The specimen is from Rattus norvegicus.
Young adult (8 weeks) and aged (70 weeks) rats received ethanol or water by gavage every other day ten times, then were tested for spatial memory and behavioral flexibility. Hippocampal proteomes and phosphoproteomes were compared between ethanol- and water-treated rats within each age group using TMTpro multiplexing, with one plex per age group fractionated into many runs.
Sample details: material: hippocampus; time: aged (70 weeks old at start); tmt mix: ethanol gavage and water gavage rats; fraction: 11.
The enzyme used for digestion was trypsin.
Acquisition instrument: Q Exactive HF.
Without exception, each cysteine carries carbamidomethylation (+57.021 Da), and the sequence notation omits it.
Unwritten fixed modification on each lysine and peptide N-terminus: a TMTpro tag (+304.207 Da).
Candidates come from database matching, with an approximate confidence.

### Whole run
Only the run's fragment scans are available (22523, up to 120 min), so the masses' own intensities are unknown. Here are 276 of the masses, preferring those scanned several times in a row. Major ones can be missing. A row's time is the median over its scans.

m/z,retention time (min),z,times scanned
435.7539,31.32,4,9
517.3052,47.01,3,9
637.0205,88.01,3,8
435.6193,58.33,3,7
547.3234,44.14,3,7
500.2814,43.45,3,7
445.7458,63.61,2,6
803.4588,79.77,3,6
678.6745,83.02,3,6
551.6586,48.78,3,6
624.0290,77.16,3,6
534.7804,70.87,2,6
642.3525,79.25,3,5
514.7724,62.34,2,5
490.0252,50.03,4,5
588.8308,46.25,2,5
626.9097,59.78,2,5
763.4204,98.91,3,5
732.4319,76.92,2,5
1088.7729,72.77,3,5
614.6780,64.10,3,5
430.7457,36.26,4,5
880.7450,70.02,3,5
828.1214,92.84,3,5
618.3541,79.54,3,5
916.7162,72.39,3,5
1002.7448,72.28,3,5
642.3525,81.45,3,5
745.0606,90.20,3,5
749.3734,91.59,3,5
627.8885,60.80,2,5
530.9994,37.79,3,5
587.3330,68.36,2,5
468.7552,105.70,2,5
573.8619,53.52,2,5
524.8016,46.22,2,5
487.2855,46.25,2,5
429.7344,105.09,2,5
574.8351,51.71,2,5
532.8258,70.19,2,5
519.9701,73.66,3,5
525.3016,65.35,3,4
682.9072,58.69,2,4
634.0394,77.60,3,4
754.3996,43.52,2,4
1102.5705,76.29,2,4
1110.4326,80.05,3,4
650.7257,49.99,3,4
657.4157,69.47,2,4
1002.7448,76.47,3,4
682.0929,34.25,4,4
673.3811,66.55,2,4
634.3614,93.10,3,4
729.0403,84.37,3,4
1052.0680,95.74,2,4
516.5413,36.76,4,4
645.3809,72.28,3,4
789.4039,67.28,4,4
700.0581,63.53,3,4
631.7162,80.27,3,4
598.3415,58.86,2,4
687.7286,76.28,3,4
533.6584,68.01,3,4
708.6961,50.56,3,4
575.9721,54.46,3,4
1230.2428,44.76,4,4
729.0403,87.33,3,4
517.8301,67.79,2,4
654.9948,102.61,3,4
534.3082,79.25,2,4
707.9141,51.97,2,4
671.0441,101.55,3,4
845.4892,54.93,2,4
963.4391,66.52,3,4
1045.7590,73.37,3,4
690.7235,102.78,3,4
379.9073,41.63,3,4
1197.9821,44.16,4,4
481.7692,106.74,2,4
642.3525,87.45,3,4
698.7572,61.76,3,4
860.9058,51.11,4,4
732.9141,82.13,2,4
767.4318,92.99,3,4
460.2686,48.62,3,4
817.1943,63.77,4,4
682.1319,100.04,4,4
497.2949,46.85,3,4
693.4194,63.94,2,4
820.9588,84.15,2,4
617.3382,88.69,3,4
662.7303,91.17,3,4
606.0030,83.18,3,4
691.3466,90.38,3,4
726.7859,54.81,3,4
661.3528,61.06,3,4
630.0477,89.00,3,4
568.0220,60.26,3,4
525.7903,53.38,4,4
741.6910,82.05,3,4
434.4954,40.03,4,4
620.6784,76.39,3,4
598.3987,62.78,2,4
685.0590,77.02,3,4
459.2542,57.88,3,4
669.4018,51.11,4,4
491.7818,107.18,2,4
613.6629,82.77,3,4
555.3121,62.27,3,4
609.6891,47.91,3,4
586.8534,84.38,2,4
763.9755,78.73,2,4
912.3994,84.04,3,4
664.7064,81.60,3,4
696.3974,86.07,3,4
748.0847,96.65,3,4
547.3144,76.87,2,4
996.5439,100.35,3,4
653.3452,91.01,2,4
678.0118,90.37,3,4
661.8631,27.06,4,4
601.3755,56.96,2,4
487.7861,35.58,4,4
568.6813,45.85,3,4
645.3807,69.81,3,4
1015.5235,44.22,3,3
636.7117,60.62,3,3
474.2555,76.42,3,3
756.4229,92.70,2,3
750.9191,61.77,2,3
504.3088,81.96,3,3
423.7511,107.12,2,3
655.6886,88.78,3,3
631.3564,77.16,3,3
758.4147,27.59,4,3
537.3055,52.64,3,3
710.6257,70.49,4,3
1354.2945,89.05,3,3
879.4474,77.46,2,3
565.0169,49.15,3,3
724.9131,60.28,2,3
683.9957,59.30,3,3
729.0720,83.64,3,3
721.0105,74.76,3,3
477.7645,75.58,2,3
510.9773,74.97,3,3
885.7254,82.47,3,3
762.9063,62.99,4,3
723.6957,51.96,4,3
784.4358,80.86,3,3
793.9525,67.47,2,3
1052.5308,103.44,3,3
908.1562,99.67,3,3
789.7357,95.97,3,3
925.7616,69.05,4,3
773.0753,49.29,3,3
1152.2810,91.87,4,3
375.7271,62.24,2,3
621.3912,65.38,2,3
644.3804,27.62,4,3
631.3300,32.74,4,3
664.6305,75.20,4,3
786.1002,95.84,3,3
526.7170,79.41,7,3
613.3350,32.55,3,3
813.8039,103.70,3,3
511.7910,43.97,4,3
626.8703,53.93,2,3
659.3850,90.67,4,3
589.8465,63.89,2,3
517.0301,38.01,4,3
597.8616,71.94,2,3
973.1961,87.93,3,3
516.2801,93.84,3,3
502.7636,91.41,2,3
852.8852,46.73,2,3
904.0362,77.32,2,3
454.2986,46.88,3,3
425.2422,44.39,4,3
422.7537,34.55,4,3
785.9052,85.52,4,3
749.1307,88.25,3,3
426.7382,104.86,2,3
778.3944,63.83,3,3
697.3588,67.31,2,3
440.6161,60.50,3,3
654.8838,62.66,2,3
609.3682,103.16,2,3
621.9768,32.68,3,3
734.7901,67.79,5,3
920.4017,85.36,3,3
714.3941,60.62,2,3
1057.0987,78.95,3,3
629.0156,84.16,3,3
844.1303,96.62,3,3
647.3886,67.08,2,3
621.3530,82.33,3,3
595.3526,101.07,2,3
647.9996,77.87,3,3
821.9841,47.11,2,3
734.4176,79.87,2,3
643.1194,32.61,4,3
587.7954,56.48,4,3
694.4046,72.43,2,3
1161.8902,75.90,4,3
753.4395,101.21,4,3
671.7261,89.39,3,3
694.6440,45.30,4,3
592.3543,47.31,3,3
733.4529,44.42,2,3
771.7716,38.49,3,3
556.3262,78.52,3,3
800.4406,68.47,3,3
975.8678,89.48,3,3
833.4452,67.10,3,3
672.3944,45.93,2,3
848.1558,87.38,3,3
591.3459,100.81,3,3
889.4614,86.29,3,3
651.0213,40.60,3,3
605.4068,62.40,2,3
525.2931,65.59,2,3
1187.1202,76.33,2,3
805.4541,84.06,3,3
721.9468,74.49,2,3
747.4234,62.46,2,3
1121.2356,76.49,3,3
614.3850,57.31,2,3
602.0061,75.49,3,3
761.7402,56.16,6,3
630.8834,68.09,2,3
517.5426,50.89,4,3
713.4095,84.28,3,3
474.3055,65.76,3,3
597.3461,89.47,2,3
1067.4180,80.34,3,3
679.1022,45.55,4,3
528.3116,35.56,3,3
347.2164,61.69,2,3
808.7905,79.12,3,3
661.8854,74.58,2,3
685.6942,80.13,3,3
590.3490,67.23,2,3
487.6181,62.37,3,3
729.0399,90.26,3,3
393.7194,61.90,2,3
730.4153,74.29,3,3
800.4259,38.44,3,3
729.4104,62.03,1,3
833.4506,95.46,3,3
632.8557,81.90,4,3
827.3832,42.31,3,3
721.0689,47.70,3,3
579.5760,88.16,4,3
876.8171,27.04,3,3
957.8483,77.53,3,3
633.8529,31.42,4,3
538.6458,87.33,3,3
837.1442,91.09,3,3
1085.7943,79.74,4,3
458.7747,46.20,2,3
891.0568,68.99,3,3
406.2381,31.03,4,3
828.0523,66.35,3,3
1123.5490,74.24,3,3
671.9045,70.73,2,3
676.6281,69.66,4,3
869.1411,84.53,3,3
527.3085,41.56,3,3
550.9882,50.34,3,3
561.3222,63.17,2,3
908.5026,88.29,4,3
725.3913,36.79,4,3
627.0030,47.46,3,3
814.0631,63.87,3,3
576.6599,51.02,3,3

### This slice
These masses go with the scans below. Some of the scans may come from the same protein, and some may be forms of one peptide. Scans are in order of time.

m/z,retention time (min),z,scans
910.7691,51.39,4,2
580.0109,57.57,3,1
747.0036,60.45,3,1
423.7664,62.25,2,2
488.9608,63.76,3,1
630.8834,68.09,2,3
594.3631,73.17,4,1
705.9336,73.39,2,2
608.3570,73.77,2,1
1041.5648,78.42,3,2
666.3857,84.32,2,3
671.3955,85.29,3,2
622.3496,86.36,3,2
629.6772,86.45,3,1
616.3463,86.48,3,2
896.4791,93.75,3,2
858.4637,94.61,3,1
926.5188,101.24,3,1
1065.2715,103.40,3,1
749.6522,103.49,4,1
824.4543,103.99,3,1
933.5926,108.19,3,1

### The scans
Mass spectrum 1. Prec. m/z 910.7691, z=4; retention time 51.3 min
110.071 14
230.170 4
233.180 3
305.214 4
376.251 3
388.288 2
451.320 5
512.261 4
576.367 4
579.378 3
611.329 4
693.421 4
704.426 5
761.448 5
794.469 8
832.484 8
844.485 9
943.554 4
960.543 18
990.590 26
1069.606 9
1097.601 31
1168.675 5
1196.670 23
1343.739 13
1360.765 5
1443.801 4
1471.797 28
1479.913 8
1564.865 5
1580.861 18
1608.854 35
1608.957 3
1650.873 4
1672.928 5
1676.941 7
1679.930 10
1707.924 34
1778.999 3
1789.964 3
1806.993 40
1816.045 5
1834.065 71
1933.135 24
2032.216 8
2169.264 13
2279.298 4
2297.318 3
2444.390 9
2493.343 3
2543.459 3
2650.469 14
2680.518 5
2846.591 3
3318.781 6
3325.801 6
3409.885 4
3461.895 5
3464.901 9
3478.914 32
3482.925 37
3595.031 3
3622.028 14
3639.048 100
Suggested sequence: ATVQGAQHVFQHVVPQEGKPVTNQK (confidence 0.99)
Matched peaks: 110.071 is immonium H; 305.214 is cleaved tag; 376.251 is b1; 451.320 is y1; 512.261 is QHVF internal; 576.367 is b3; 579.378 is y2; 693.421 is y3; 704.426 is b4; 761.448 is b5; 794.469 is y4; 832.484 is b6; 844.485 is PQEGK internal; 960.543 is b7; 990.590 is y6; 1069.606 is a8; 1097.601 is b8; 1168.675 is a9; 1196.670 is b9; 1343.739 is b10; 1443.801 is a11; 1471.797 is b11; 1479.913 is y8; 1580.861 is a12; 1608.854 is b12; 1608.957 is y9; 1679.930 is a13; 1707.924 is b13; 1778.999 is a14; 1789.964 is b14-NH3; 1806.993 is b14; 1816.045 is y11-H2O; 1834.065 is y11; 1933.135 is y12; 2032.216 is y13; 2169.264 is y14; 2279.298 is y15-H2O; 2297.318 is y15; 2444.390 is y16; 2543.459 is y17; 2650.469 is b19; 2680.518 is y18; 2846.591 is b21

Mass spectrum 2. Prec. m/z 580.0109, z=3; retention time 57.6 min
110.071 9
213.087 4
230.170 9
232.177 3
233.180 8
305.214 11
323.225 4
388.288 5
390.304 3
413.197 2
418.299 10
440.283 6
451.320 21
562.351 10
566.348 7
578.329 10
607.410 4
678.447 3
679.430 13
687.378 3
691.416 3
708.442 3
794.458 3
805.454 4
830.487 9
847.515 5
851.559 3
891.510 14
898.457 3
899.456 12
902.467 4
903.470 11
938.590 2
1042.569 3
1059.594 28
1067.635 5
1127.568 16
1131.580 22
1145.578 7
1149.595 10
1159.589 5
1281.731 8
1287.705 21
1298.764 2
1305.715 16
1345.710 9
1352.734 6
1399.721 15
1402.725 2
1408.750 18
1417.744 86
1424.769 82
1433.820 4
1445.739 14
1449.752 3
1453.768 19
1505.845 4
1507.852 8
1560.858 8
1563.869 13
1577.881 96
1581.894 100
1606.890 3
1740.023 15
Suggested sequence: LCLRPDIDK (confidence 0.99)
Matched peaks: 305.214 is cleaved tag; 390.304 is a1; 418.299 is b1; 451.320 is y1; 566.348 is y2; 578.329 is b2; 679.430 is y3; 691.416 is b3; 794.458 is y4; 830.487 is b4-NH3; 847.515 is b4; 891.510 is y5; 1042.569 is b6-NH3; 1059.594 is b6; 1287.705 is b8

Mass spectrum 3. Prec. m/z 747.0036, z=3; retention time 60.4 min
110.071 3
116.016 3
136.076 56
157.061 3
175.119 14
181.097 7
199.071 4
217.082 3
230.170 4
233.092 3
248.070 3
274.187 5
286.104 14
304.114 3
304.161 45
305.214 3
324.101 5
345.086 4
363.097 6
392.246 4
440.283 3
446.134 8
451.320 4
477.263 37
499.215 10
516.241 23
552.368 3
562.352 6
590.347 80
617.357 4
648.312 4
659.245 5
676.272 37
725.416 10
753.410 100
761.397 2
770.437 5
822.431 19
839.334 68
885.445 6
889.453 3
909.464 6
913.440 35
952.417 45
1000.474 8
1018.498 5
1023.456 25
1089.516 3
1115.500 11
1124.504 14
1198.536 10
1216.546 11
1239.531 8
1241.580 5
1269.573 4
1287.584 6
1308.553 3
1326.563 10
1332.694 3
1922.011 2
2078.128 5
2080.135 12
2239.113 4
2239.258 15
Suggested sequence: GDIYCSDTALYCPDER (confidence 0.99)
Matched peaks: 136.076 is immonium Y; 175.119 is y1; 199.071 is DT-H2O internal; 217.082 is DT internal; 248.070 is CS internal; 286.104 is SDT-H2O internal; 304.114 is SDT internal; 304.161 is y2; 305.214 is cleaved tag; 324.101 is YC internal; 345.086 is CSD-H2O internal; 363.097 is CSD internal; 477.263 is b2; 499.215 is y4-NH3; 516.241 is y4; 562.352 is a3; 590.347 is b3; 659.245 is y5-NH3; 676.272 is y5; 725.416 is a4; 753.410 is b4; 839.334 is y6; 885.445 is a5; 913.440 is b5; 952.417 is y7; 1000.474 is b6; 1023.456 is y8; 1115.500 is b7; 1124.504 is y9; 1198.536 is b8-H2O; 1216.546 is b8; 1239.531 is y10; 1269.573 is b9-H2O; 1287.584 is b9; 1308.553 is y11-H2O; 1326.563 is y11

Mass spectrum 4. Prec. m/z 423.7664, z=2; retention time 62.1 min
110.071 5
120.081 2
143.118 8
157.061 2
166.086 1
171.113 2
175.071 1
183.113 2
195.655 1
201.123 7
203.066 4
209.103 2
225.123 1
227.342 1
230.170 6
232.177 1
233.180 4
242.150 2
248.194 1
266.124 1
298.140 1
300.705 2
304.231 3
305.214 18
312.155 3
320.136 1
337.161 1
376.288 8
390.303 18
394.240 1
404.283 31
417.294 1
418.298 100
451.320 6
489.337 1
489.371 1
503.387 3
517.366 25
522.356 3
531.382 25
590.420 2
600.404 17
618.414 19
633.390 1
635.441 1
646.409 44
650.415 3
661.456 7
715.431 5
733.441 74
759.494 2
Suggested sequence: unassigned

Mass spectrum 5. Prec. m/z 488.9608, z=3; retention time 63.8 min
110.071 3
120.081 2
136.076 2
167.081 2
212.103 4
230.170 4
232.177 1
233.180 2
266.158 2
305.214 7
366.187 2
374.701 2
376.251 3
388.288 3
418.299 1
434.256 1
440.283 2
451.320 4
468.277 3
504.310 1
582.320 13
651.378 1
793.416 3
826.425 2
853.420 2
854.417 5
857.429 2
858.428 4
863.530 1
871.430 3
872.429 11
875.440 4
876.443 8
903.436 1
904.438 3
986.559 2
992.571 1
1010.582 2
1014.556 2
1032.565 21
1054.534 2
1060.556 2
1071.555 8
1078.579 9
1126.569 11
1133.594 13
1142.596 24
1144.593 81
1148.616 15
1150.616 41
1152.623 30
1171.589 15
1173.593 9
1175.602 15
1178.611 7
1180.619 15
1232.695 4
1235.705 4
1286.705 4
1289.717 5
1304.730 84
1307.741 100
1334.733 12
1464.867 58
Suggested sequence: AQFLVEK and a sodium ion in place of a proton (+21.982 Da), position not fixed by the fragments (confidence 0.35)
Matched peaks: 120.081 is immonium F; 305.214 is cleaved tag; 376.251 is b1; 451.320 is y1; 504.310 is b2; 651.378 is b3; 863.530 is b5; 986.559 is a6; 1014.556 is b6; 1464.867 is precursor

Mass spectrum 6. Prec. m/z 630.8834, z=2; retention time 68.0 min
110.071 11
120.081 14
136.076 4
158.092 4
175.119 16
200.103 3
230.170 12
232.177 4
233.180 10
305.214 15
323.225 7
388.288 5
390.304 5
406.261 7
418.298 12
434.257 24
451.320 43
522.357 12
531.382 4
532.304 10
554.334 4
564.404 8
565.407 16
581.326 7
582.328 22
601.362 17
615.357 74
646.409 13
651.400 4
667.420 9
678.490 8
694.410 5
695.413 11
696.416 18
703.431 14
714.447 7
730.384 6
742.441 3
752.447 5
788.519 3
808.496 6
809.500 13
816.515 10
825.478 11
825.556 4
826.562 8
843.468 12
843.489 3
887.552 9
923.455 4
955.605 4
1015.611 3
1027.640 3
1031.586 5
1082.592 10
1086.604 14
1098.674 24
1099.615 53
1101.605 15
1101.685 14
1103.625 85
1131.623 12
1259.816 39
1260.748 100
Suggested sequence: LLDGLAQAR (confidence 0.99)
Matched peaks: 158.092 is y1-NH3; 175.119 is y1; 305.214 is cleaved tag; 390.304 is a1; 418.298 is b1; 531.382 is b2; 615.357 is y6; 646.409 is b3; 703.431 is b4; 730.384 is y7; 788.519 is a5; 816.515 is b5; 843.468 is y8; 887.552 is b6; 1015.611 is b7

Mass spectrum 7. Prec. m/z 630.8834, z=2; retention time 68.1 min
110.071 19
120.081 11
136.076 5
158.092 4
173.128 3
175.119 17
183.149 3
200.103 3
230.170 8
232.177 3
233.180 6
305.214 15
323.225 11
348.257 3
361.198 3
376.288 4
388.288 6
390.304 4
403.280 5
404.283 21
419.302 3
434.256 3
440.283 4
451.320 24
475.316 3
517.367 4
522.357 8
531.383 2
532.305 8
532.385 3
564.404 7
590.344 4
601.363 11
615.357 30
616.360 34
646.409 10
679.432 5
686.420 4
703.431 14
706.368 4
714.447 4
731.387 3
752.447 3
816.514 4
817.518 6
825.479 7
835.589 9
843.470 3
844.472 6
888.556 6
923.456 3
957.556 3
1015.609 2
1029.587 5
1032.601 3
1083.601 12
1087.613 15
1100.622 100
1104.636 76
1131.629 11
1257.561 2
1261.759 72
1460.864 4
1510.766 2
Same precursor as scan 6 and at about the same time. Recurring here: scan 6's b2, b3, b4, b5, b7, y1, y6 and y8.
Suggested sequence: LLDGLAQAR (confidence 0.90)
Matched peaks: 158.092 is y1-NH3; 175.119 is y1; 305.214 is cleaved tag; 390.304 is a1; 531.383 is b2; 615.357 is y6; 646.409 is b3; 703.431 is b4; 816.514 is b5; 843.470 is y8; 1015.609 is b7

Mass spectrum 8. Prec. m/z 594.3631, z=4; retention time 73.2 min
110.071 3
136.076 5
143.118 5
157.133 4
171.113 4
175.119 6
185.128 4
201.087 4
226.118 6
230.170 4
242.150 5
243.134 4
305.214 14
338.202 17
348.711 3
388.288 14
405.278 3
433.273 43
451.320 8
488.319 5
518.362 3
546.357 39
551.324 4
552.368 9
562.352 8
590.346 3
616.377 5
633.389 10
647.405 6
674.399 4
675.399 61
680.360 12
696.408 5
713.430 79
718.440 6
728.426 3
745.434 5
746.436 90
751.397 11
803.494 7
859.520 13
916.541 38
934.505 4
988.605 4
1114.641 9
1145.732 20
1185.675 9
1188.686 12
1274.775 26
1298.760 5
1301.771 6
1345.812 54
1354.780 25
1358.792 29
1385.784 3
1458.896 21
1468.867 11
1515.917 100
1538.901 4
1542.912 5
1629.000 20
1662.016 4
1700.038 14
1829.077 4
Suggested sequence: QLEALGLAEKPQLVTR (confidence 0.99)
Matched peaks: 143.118 is LG-CO internal; 157.133 is AL-CO internal; 171.113 is LG internal; 175.119 is y1; 185.128 is AL internal; 201.087 is EA internal; 226.118 is PQ internal; 242.150 is QL internal; 243.134 is LE internal; 305.214 is cleaved tag; 405.278 is a1; 433.273 is b1; 488.319 is y4; 518.362 is a2; 546.357 is b2; 562.352 is EK internal; 616.377 is y5; 633.389 is AEK internal; 647.405 is a3; 675.399 is b3; 696.408 is y6-NH3; 713.430 is y6; 718.440 is a4; 728.426 is b4-H2O; 746.436 is b4; 859.520 is b5; 916.541 is b6; 1145.732 is y7; 1274.775 is y8; 1345.812 is y9; 1458.896 is y10; 1515.917 is y11; 1629.000 is y12; 1662.016 is b10; 1700.038 is y13; 1829.077 is y14

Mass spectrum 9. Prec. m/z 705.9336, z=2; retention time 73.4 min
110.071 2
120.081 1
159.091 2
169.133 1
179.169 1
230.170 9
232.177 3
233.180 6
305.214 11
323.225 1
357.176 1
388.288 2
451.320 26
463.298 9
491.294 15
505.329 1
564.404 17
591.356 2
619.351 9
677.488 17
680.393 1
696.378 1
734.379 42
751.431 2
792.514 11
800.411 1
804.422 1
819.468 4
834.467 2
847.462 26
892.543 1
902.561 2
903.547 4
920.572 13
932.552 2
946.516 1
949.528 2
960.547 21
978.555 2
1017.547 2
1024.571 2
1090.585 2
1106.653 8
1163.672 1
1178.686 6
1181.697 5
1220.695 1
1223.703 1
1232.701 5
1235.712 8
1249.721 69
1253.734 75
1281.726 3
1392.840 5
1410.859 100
Suggested sequence: none found

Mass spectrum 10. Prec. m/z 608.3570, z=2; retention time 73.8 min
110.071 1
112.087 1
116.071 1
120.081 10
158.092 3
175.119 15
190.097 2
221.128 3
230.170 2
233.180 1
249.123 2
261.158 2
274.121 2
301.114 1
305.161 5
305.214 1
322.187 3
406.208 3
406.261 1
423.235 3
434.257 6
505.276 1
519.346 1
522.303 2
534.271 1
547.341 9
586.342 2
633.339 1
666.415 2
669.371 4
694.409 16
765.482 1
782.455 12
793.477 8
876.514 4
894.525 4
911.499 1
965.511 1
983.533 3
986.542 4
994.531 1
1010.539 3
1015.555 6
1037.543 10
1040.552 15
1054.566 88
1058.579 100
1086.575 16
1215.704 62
Suggested sequence: EIFVTFR (confidence 0.99)
Matched peaks: 112.087 is immonium R-NH3; 120.081 is immonium F; 158.092 is y1-NH3; 175.119 is y1; 305.161 is y2-NH3; 305.214 is cleaved tag; 322.187 is y2; 406.208 is y3-NH3; 406.261 is a1; 423.235 is y3; 434.257 is b1; 505.276 is y4-NH3; 519.346 is a2; 522.303 is y4; 547.341 is b2; 666.415 is a3; 669.371 is y5; 694.409 is b3; 765.482 is a4; 782.455 is y6; 793.477 is b4; 876.514 is b5-H2O; 894.525 is b5; 1215.704 is precursor

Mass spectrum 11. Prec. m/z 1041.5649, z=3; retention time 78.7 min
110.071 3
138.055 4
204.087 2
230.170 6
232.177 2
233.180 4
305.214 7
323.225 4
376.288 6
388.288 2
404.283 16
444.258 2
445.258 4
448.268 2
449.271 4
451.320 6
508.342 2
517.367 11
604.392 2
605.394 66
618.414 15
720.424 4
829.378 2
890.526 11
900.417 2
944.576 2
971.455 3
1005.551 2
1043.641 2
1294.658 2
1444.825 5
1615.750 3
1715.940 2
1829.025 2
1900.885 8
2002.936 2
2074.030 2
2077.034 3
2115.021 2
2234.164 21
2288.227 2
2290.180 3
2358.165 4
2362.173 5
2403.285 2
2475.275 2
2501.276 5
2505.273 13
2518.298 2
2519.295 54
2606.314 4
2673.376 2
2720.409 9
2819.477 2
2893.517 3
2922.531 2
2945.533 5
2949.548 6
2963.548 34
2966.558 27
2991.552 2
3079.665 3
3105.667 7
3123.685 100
Suggested sequence: VLTPTQVMNRPSSISW[+15.9949]DGLDPGK (confidence 0.98)
Matched peaks: 305.214 is cleaved tag; 376.288 is a1; 404.283 is b1; 451.320 is y1; 508.342 is y2; 517.367 is b2; 605.394 is y3; 618.414 is b3; 720.424 is y4; 890.526 is y6; 944.576 is b6; 1005.551 is y7; 1043.641 is b7; 1294.658 is y9; 1444.825 is b10; 1715.940 is b13; 1829.025 is b14; 2290.180 is b18; 2403.285 is b19; 2501.276 is b20-NH3; 2505.273 is y20; 2518.298 is b20; 2606.314 is y21

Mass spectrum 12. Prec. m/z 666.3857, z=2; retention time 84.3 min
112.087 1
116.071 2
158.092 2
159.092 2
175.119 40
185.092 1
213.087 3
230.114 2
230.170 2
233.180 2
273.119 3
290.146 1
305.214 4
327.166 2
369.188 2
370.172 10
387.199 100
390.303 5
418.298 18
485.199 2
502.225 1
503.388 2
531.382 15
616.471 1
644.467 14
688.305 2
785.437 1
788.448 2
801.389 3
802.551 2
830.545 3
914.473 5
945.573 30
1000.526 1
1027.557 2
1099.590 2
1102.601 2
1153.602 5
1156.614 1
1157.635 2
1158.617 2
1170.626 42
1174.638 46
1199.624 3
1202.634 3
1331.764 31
Suggested sequence: LILWDPDR (confidence 0.99)
Matched peaks: 112.087 is immonium R-NH3; 158.092 is y1-NH3; 159.092 is immonium W; 175.119 is y1; 185.092 is DP-CO internal; 213.087 is DP internal; 273.119 is y2-NH3; 290.146 is y2; 305.214 is cleaved tag; 369.188 is y3-H2O; 370.172 is y3-NH3; 387.199 is y3; 390.303 is a1; 418.298 is b1; 485.199 is y4-NH3; 502.225 is y4; 503.388 is a2; 531.382 is b2; 616.471 is a3; 644.467 is b3; 688.305 is y5; 801.389 is y6; 802.551 is a4; 830.545 is b4; 914.473 is y7; 945.573 is b5; 1331.764 is precursor

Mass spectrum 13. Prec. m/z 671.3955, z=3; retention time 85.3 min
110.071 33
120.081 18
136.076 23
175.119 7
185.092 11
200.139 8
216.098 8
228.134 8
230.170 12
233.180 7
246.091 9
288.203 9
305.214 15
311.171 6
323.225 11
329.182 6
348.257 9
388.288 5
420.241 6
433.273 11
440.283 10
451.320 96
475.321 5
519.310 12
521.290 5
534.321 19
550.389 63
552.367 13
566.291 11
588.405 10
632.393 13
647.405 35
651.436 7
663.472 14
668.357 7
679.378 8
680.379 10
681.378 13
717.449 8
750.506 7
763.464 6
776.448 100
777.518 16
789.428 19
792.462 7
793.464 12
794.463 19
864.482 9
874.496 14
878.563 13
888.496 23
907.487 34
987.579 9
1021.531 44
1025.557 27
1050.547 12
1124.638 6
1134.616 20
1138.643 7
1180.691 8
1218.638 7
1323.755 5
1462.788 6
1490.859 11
Suggested sequence: QTLEMNLTNLVK (confidence 0.99)
Matched peaks: 200.139 is NL-CO internal; 216.098 is TN internal; 228.134 is NL internal; 246.091 is MN internal; 305.214 is cleaved tag; 311.171 is NLT-H2O internal; 329.182 is NLT internal; 433.273 is b1; 451.320 is y1; 534.321 is b2; 550.389 is y2; 647.405 is b3; 663.472 is y3; 776.448 is b4; 777.518 is y4; 878.563 is y5; 907.487 is b5; 1021.531 is b6; 1134.616 is b7; 1218.638 is b8-NH3; 1462.788 is b10

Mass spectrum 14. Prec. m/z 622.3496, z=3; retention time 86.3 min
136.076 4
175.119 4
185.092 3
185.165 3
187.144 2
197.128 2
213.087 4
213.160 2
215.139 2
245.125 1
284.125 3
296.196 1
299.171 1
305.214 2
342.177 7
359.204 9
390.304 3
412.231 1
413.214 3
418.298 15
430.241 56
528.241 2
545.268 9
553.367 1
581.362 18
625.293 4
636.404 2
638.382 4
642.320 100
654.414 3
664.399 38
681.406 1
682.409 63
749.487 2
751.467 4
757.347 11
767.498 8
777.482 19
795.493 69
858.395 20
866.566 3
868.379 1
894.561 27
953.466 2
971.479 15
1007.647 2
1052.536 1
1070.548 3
Suggested sequence: LYTLVLTDPDAPSR (confidence 0.99)
Matched peaks: 136.076 is immonium Y; 175.119 is y1; 185.092 is PS internal; 185.165 is LV-CO internal; 187.144 is TL-CO internal; 197.128 is TL-H2O internal; 213.087 is DP internal; 213.160 is LV internal; 215.139 is TL internal; 245.125 is y2-NH3; 284.125 is PDA internal; 305.214 is cleaved tag; 342.177 is y3-NH3; 359.204 is y3; 390.304 is a1; 412.231 is y4-H2O; 413.214 is y4-NH3; 418.298 is b1; 430.241 is y4; 528.241 is y5-NH3; 545.268 is y5; 553.367 is a2; 581.362 is b2; 625.293 is y6-NH3; 642.320 is y6; 654.414 is a3; 664.399 is b3-H2O; 682.409 is b3; 757.347 is y7; 767.498 is a4; 777.482 is b4-H2O; 795.493 is b4; 858.395 is y8; 866.566 is a5; 894.561 is b5; 953.466 is y9-H2O; 971.479 is y9; 1007.647 is b6; 1052.536 is y10-H2O; 1070.548 is y10

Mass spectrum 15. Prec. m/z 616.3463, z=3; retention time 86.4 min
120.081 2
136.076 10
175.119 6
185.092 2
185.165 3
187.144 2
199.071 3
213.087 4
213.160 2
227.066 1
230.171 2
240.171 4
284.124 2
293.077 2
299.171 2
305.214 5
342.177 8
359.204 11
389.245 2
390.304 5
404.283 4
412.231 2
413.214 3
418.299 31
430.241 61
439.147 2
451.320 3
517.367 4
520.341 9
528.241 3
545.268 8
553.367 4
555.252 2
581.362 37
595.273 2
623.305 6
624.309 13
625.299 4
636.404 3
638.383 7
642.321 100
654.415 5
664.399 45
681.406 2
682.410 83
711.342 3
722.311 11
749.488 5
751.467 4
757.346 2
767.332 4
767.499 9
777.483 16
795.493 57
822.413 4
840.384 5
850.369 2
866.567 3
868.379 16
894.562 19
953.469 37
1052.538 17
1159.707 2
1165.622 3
Relative to scan 14, this peptide measures about 18.01 Da lighter. The peaks in common include scan 14's b4, b5, y1, y3, y4, y5, y6 and y7. Moved by the same mass: that scan's y8 to 840.384, y9 to 953.469, y10 to 1052.538.
Suggested sequence: LYTLVLT[-18.0106]DPDAPSR (confidence 0.70); else LYTLVLTD[-18.0106]PDAPSR (confidence 0.20)
The doubt is over which residue is modified.
Matched peaks (best match): 136.076 is immonium Y; 175.119 is y1; 185.092 is PS internal; 185.165 is LV-CO internal; 199.071 is T[-18.0106]D internal; 213.087 is DP internal; 213.160 is LV internal; 284.124 is PDA internal; 305.214 is cleaved tag; 342.177 is y3-NH3; 359.204 is y3; 390.304 is a1; 412.231 is y4-H2O; 413.214 is y4-NH3; 418.299 is b1; 430.241 is y4; 528.241 is y5-NH3; 545.268 is y5; 553.367 is a2; 581.362 is b2; 624.309 is y6-H2O; 625.299 is y6-NH3; 642.321 is y6; 654.415 is a3; 664.399 is b3-H2O; 682.410 is b3; 757.346 is y7; 767.499 is a4; 777.483 is b4-H2O; 795.493 is b4; 840.384 is y8; 866.567 is a5; 894.562 is b5; 953.469 is y9; 1052.538 is y10; 1165.622 is y11

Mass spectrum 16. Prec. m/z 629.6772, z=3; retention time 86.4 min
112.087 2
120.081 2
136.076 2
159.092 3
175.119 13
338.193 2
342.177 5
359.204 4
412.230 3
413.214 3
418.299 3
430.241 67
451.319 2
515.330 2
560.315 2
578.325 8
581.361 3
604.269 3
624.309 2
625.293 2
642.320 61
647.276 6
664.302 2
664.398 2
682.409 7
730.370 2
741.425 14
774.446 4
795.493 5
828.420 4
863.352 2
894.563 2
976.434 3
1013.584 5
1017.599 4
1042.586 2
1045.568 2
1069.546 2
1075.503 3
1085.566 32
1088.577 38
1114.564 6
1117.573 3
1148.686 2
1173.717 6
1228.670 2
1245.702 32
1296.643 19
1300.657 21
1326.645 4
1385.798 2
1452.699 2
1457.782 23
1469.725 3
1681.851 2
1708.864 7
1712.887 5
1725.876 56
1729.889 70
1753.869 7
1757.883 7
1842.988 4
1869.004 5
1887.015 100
Relative to scan 14, the neutral mass is about 21.98 Da heavier. Recurring here: scan 14's b2, b3, b4, b5, y1, y3, y4 and y6.
Suggested sequence: LYTLVLTDPDAPSR, carrying a sodium ion in place of a proton (+21.982 Da) at an undetermined site (confidence 0.90)
Matched peaks: 112.087 is immonium R-NH3; 136.076 is immonium Y; 175.119 is y1; 342.177 is y3-NH3; 359.204 is y3; 412.230 is y4-H2O; 413.214 is y4-NH3; 418.299 is b1; 430.241 is y4; 581.361 is b2; 624.309 is y6-H2O; 625.293 is y6-NH3; 642.320 is y6; 664.398 is b3-H2O; 682.409 is b3; 795.493 is b4; 863.352 is y8-NH3; 894.563 is b5; 976.434 is y9-NH3; 1075.503 is y10-NH3; 1245.702 is b8; 1452.699 is y13-NH3; 1457.782 is b10; 1469.725 is y13; 1887.015 is precursor

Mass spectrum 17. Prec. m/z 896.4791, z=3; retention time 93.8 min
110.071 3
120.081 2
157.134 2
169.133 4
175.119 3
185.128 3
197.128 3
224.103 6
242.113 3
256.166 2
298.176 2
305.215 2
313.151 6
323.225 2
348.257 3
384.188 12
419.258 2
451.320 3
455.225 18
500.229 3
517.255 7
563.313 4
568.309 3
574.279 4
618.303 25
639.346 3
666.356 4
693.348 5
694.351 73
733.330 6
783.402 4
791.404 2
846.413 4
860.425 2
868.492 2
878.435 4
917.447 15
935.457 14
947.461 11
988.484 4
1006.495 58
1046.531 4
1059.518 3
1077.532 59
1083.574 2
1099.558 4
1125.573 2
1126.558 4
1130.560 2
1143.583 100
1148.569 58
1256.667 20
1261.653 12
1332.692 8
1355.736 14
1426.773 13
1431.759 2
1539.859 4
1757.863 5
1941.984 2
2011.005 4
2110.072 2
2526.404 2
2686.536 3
Suggested sequence: NSGMPSGAAAIAVLPVTLDTPMNR (confidence 0.99)
Matched peaks: 157.134 is AI-CO internal; 169.133 is PV-CO internal; 175.119 is y1; 185.128 is AI internal; 197.128 is PV internal; 224.103 is PSG-H2O internal; 242.113 is PSG internal; 256.166 is AAI internal; 298.176 is PVT internal; 305.215 is cleaved tag; 313.151 is PSGA internal; 384.188 is PSGAA internal; 419.258 is b1; 455.225 is PSGAAA internal; 500.229 is y4-NH3; 517.255 is y4; 563.313 is b3; 618.303 is y5; 666.356 is a4; 694.351 is b4; 733.330 is y6; 791.404 is b5; 846.413 is y7; 860.425 is b6-H2O; 878.435 is b6; 917.447 is b7-H2O; 935.457 is b7; 947.461 is y8; 988.484 is b8-H2O; 1006.495 is b8; 1046.531 is y9; 1059.518 is b9-H2O; 1077.532 is b9; 1125.573 is y10-H2O; 1126.558 is y10-NH3; 1130.560 is b10-H2O; 1143.583 is y10; 1148.569 is b10; 1256.667 is y11; 1261.653 is b11; 1332.692 is b12; 1355.736 is y12; 1426.773 is y13; 1431.759 is b13; 1539.859 is y14

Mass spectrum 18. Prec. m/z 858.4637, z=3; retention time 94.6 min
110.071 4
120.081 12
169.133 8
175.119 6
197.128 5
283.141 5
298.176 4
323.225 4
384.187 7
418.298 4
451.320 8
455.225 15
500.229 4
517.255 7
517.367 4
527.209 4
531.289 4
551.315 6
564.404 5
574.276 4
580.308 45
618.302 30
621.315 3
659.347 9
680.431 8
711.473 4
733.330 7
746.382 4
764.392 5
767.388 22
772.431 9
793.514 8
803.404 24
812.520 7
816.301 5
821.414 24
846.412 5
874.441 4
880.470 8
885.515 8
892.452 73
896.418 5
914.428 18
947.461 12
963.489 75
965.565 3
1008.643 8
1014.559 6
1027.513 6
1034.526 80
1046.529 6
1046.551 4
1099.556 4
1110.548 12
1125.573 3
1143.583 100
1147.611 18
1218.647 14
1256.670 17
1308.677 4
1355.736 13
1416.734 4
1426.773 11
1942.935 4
Compared with scan 17, this peptide measures about 114.05 Da lighter. The peaks in common include that scan's y6, y7, y8, y9, y10, y11, y12 and y13. Moved by the same mass: scan 17's b4 to 580.308 (b3 here), b6 to 764.392 (b5 here), b7 to 821.414 (b6 here), b8 to 892.452 (b7 here), b9 to 963.489 (b8 here).
Suggested sequence: SGMPSGAAAIAVLPVTLDTPMNR (confidence 0.99)
Matched peaks: 169.133 is PV-CO internal; 175.119 is y1; 197.128 is PV internal; 298.176 is PVT internal; 384.187 is PSGAA internal; 455.225 is PSGAAA internal; 500.229 is y4-NH3; 517.255 is y4; 580.308 is b3; 618.302 is y5; 659.347 is b4-H2O; 733.330 is y6; 746.382 is b5-H2O; 764.392 is b5; 803.404 is b6-H2O; 821.414 is b6; 846.412 is y7; 874.441 is b7-H2O; 892.452 is b7; 947.461 is y8; 963.489 is b8; 1034.526 is b9; 1046.529 is y9; 1125.573 is y10-H2O; 1143.583 is y10; 1147.611 is b10; 1218.647 is b11; 1256.670 is y11; 1355.736 is y12; 1426.773 is y13

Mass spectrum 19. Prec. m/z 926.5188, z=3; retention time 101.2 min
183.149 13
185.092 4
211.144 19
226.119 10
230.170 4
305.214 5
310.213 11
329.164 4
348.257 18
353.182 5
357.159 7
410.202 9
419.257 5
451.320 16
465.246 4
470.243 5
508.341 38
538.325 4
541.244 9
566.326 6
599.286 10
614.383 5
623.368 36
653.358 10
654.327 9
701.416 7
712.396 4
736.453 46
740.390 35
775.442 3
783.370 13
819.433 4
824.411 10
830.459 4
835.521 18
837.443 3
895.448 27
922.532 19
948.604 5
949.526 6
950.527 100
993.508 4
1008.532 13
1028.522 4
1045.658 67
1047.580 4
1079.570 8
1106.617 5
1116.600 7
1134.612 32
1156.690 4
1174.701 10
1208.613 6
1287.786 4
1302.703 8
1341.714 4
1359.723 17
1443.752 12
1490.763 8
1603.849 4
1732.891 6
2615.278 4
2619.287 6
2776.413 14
Suggested sequence: NFSSPLPSPAGMLEPLVLDGK (confidence 0.99)
Matched peaks: 183.149 is PL-CO internal; 185.092 is SP internal; 211.144 is PL internal; 226.119 is PAG internal; 305.214 is cleaved tag; 310.213 is PLV internal; 353.182 is PSPA internal; 357.159 is PAGM internal; 410.202 is PSPAG internal; 419.257 is b1; 451.320 is y1; 470.243 is PAGML internal; 508.341 is y2; 538.325 is PLVLD internal; 541.244 is PSPAGM internal; 566.326 is b2; 599.286 is PAGMLE internal; 623.368 is y3; 653.358 is b3; 712.396 is a4; 736.453 is y4; 740.390 is b4; 819.433 is b5-H2O; 835.521 is y5; 837.443 is b5; 922.532 is a6; 948.604 is y6; 950.527 is b6; 1045.658 is y7; 1047.580 is b7; 1106.617 is y19(2+); 1116.600 is b8-H2O; 1134.612 is b8; 1156.690 is y8-H2O; 1174.701 is y8; 1287.786 is y9; 1302.703 is b10; 1341.714 is b11-H2O; 1359.723 is b11; 1490.763 is b12; 1603.849 is b13; 1732.891 is b14

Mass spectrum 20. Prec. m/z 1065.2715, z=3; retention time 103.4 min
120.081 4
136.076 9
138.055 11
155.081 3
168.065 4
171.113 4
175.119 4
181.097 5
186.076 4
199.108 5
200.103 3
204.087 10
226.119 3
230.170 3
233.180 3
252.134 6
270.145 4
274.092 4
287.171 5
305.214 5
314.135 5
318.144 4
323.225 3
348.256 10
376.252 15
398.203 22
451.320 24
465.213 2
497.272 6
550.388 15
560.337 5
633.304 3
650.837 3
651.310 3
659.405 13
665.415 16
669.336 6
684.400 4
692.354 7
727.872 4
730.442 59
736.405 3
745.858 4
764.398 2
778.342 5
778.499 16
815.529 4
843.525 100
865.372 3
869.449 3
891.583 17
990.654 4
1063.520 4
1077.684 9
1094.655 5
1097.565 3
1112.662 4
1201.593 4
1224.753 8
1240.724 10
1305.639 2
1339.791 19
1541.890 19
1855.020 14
Suggested sequence: APSVALPTAQVPTDPGYFSVLLDVK (confidence 0.99)
Matched peaks: 120.081 is immonium F; 136.076 is immonium Y; 155.081 is PG internal; 171.113 is VA internal; 181.097 is PT-H2O internal; 199.108 is PT internal; 200.103 is AQ internal; 252.134 is PTA-H2O internal; 270.145 is PTA internal; 305.214 is cleaved tag; 314.135 is PTD internal; 318.144 is PGY internal; 348.256 is a1; 376.252 is b1; 398.203 is PTAQ internal; 451.320 is y1; 465.213 is PGYF internal; 497.272 is PTAQV internal; 550.388 is y2; 560.337 is b3; 651.310 is PGYFSV internal; 659.405 is b4; 665.415 is y3; 730.442 is b5; 778.499 is y4; 815.529 is a6; 843.525 is b6; 891.583 is y5; 990.654 is y6; 1077.684 is y7; 1094.655 is b9-H2O; 1112.662 is b9; 1224.753 is y8; 1240.724 is b10; 1339.791 is b11; 1541.890 is y11; 1855.020 is y14
Probable co-eluting peptide: EADLSDQYEAACESACSEAESTAAEALDLSLPSYFR [z=4] - 175.119 is y1; 669.336 is y5; 869.449 is y7; 1063.520 is b7; 1097.565 is y9

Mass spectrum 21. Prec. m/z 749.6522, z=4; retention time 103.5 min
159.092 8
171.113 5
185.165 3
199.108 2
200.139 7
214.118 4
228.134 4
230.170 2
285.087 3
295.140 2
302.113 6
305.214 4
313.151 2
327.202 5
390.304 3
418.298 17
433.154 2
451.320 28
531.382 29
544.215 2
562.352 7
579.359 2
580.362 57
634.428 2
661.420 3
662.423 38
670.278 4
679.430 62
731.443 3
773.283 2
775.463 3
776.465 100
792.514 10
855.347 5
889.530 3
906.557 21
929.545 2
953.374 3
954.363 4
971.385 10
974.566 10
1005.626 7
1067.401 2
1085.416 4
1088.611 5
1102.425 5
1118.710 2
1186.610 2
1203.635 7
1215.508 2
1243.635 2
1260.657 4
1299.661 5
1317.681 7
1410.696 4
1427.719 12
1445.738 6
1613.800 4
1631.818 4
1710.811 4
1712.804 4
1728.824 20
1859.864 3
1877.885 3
Suggested sequence: LLMNPTNDGGQWDMLVNIVEK (confidence 0.99)
Matched peaks: 159.092 is immonium W; 171.113 is PT-CO internal; 199.108 is PT internal; 200.139 is NI-CO internal; 214.118 is VN internal; 228.134 is NI internal; 295.140 is NPT-H2O internal; 302.113 is WD internal; 305.214 is cleaved tag; 313.151 is NPT internal; 327.202 is LVN internal; 390.304 is a1; 418.298 is b1; 433.154 is WDM internal; 451.320 is y1; 531.382 is b2; 562.352 is y2-H2O; 580.362 is y2; 634.428 is a3; 661.420 is y3-H2O; 662.423 is b3; 679.430 is y3; 776.465 is b4; 792.514 is y4; 889.530 is y5-NH3; 906.557 is y5; 974.566 is b6; 1005.626 is y6; 1088.611 is b7; 1118.710 is y7; 1186.610 is b8-NH3; 1203.635 is b8; 1243.635 is b9-NH3; 1260.657 is b9; 1299.661 is b10-H2O; 1317.681 is b10; 1427.719 is b11-H2O; 1445.738 is b11; 1613.800 is b12-H2O; 1631.818 is b12; 1728.824 is b13-H2O; 1859.864 is b14-H2O; 1877.885 is b14

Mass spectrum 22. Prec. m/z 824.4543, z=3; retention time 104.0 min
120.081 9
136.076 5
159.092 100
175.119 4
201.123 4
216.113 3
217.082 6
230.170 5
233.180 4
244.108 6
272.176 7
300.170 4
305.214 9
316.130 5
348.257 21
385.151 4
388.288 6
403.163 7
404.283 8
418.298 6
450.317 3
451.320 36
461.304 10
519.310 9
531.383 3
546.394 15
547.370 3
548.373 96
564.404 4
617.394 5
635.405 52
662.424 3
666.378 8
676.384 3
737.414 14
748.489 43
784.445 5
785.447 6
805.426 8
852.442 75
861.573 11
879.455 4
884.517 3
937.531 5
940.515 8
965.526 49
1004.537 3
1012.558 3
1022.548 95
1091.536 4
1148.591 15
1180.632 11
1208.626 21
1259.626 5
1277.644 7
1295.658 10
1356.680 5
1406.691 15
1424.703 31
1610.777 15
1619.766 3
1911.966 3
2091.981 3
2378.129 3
Suggested sequence: VDFADIGWSEWIISPK (confidence 0.99)
Matched peaks: 120.081 is immonium F; 159.092 is immonium W; 201.123 is IS internal; 216.113 is GW-CO internal; 217.082 is SE internal; 244.108 is GW internal; 272.176 is WI-CO internal; 300.170 is WI internal; 305.214 is cleaved tag; 316.130 is EW internal; 385.151 is WSE-H2O internal; 403.163 is WSE internal; 404.283 is b1; 451.320 is y1; 519.310 is b2; 548.373 is y2; 617.394 is y3-H2O; 635.405 is y3; 666.378 is b3; 737.414 is b4; 748.489 is y4; 852.442 is b5; 861.573 is y5; 937.531 is a6; 965.526 is b6; 1004.537 is b7-H2O; 1022.548 is b7; 1180.632 is a8; 1208.626 is b8; 1277.644 is b9-H2O; 1295.658 is b9; 1406.691 is b10-H2O; 1424.703 is b10; 1610.777 is b11

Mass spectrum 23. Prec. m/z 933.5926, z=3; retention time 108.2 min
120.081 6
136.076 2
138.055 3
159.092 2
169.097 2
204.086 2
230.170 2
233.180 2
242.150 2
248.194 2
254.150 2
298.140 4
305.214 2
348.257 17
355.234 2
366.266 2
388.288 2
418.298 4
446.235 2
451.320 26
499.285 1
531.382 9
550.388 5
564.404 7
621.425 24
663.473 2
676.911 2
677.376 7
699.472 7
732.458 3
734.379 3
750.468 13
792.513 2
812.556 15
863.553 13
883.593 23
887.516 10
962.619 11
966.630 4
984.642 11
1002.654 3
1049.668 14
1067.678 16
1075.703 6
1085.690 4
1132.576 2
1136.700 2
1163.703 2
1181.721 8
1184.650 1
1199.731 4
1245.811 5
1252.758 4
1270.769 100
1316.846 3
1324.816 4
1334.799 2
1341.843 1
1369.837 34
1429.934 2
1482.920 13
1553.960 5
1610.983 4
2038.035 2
Suggested sequence: IIPAIATTNAVIAGLIVLEGLK (confidence 0.99)
Matched peaks: 169.097 is PA internal; 242.150 is IAG internal; 305.214 is cleaved tag; 355.234 is AVIA internal; 418.298 is b1; 451.320 is y1; 531.382 is b2; 564.404 is y2; 621.425 is y3; 699.472 is b4; 732.458 is y4-H2O; 750.468 is y4; 812.556 is b5; 863.553 is y5; 883.593 is b6; 962.619 is y6; 966.630 is b7-H2O; 984.642 is b7; 1067.678 is b8-H2O; 1075.703 is y7; 1085.690 is b8; 1181.721 is b9-H2O; 1199.731 is b9; 1245.811 is y9; 1252.758 is b10-H2O; 1270.769 is b10; 1316.846 is y10; 1341.843 is a11; 1369.837 is b11; 1429.934 is y11; 1482.920 is b12; 1553.960 is b13; 1610.983 is b14

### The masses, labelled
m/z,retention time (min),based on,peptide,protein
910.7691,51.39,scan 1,ATVQGAQHVFQHVVPQEGKPVTNQK,Blmh
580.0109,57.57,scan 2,LCLRPDIDK,Plcb3
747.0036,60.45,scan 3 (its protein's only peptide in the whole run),GDIYCSDTALYCPDER,Begain (rests on one peptide)
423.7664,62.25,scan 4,unknown,-
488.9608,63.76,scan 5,AQFLVEK with a sodium ion in place of a proton (+21.982 Da); the site is not settled (only a guess),"Phb2, if the peptide is right"
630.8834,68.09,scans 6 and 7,LLDGLAQAR,Plcb3
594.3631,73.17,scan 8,QLEALGLAEKPQLVTR,Synj1
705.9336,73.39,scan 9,unknown,-
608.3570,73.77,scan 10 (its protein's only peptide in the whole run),EIFVTFR,Dnaja3 (rests on one peptide)
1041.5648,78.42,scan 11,VLTPTQVMNRPSSISW[+15.9949]DGLDPGK,Pebp1
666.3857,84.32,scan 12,LILWDPDR,Mpp2
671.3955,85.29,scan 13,QTLEMNLTNLVK,Mid2
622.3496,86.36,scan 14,LYTLVLTDPDAPSR,Pebp1
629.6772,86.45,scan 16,"LYTLVLTDPDAPSR and a sodium ion in place of a proton (+21.982 Da), position not fixed by the fragments",Pebp1
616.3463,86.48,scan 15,LYTLVLT[-18.0106]DPDAPSR (site uncertain),Pebp1
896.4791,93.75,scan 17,NSGMPSGAAAIAVLPVTLDTPMNR,Qdpr
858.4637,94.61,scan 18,SGMPSGAAAIAVLPVTLDTPMNR,Qdpr
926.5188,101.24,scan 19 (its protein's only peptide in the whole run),NFSSPLPSPAGMLEPLVLDGK,Map4k2 (rests on one peptide)
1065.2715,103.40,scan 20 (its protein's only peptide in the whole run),APSVALPTAQVPTDPGYFSVLLDVK,Hspb6 (rests on one peptide)
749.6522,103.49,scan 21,LLMNPTNDGGQWDMLVNIVEK,Blmh
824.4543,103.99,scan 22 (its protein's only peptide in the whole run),VDFADIGWSEWIISPK,Bmp3 (rests on one peptide)
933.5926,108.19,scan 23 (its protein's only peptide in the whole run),IIPAIATTNAVIAGLIVLEGLK,Uba2 (rests on one peptide)

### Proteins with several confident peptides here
- Scans 1 and 21: 2 peptides of Bleomycin hydrolase (Blmh, P70645). These scans cover residues 44-68 and 136-156 of its 454 residues.
- Scans 2, 6 and 7: 2 peptides of 1-phosphatidylinositol 4,5-bisphosphate phosphodiesterase (Plcb3, Q45QJ4). These scans cover residues 225-233 and 998-1006 of its 1241 residues.
- Scans 11, 14, 15 and 16: 2 peptides of Phosphatidylethanolamine-binding protein 1 (Pebp1, P31044). These scans cover residues 40-76 of its 187 residues.
- Scans 17 and 18: 2 peptides of Dihydropteridine reductase (Qdpr, P11348). These scans cover residues 165-188 of its 241 residues.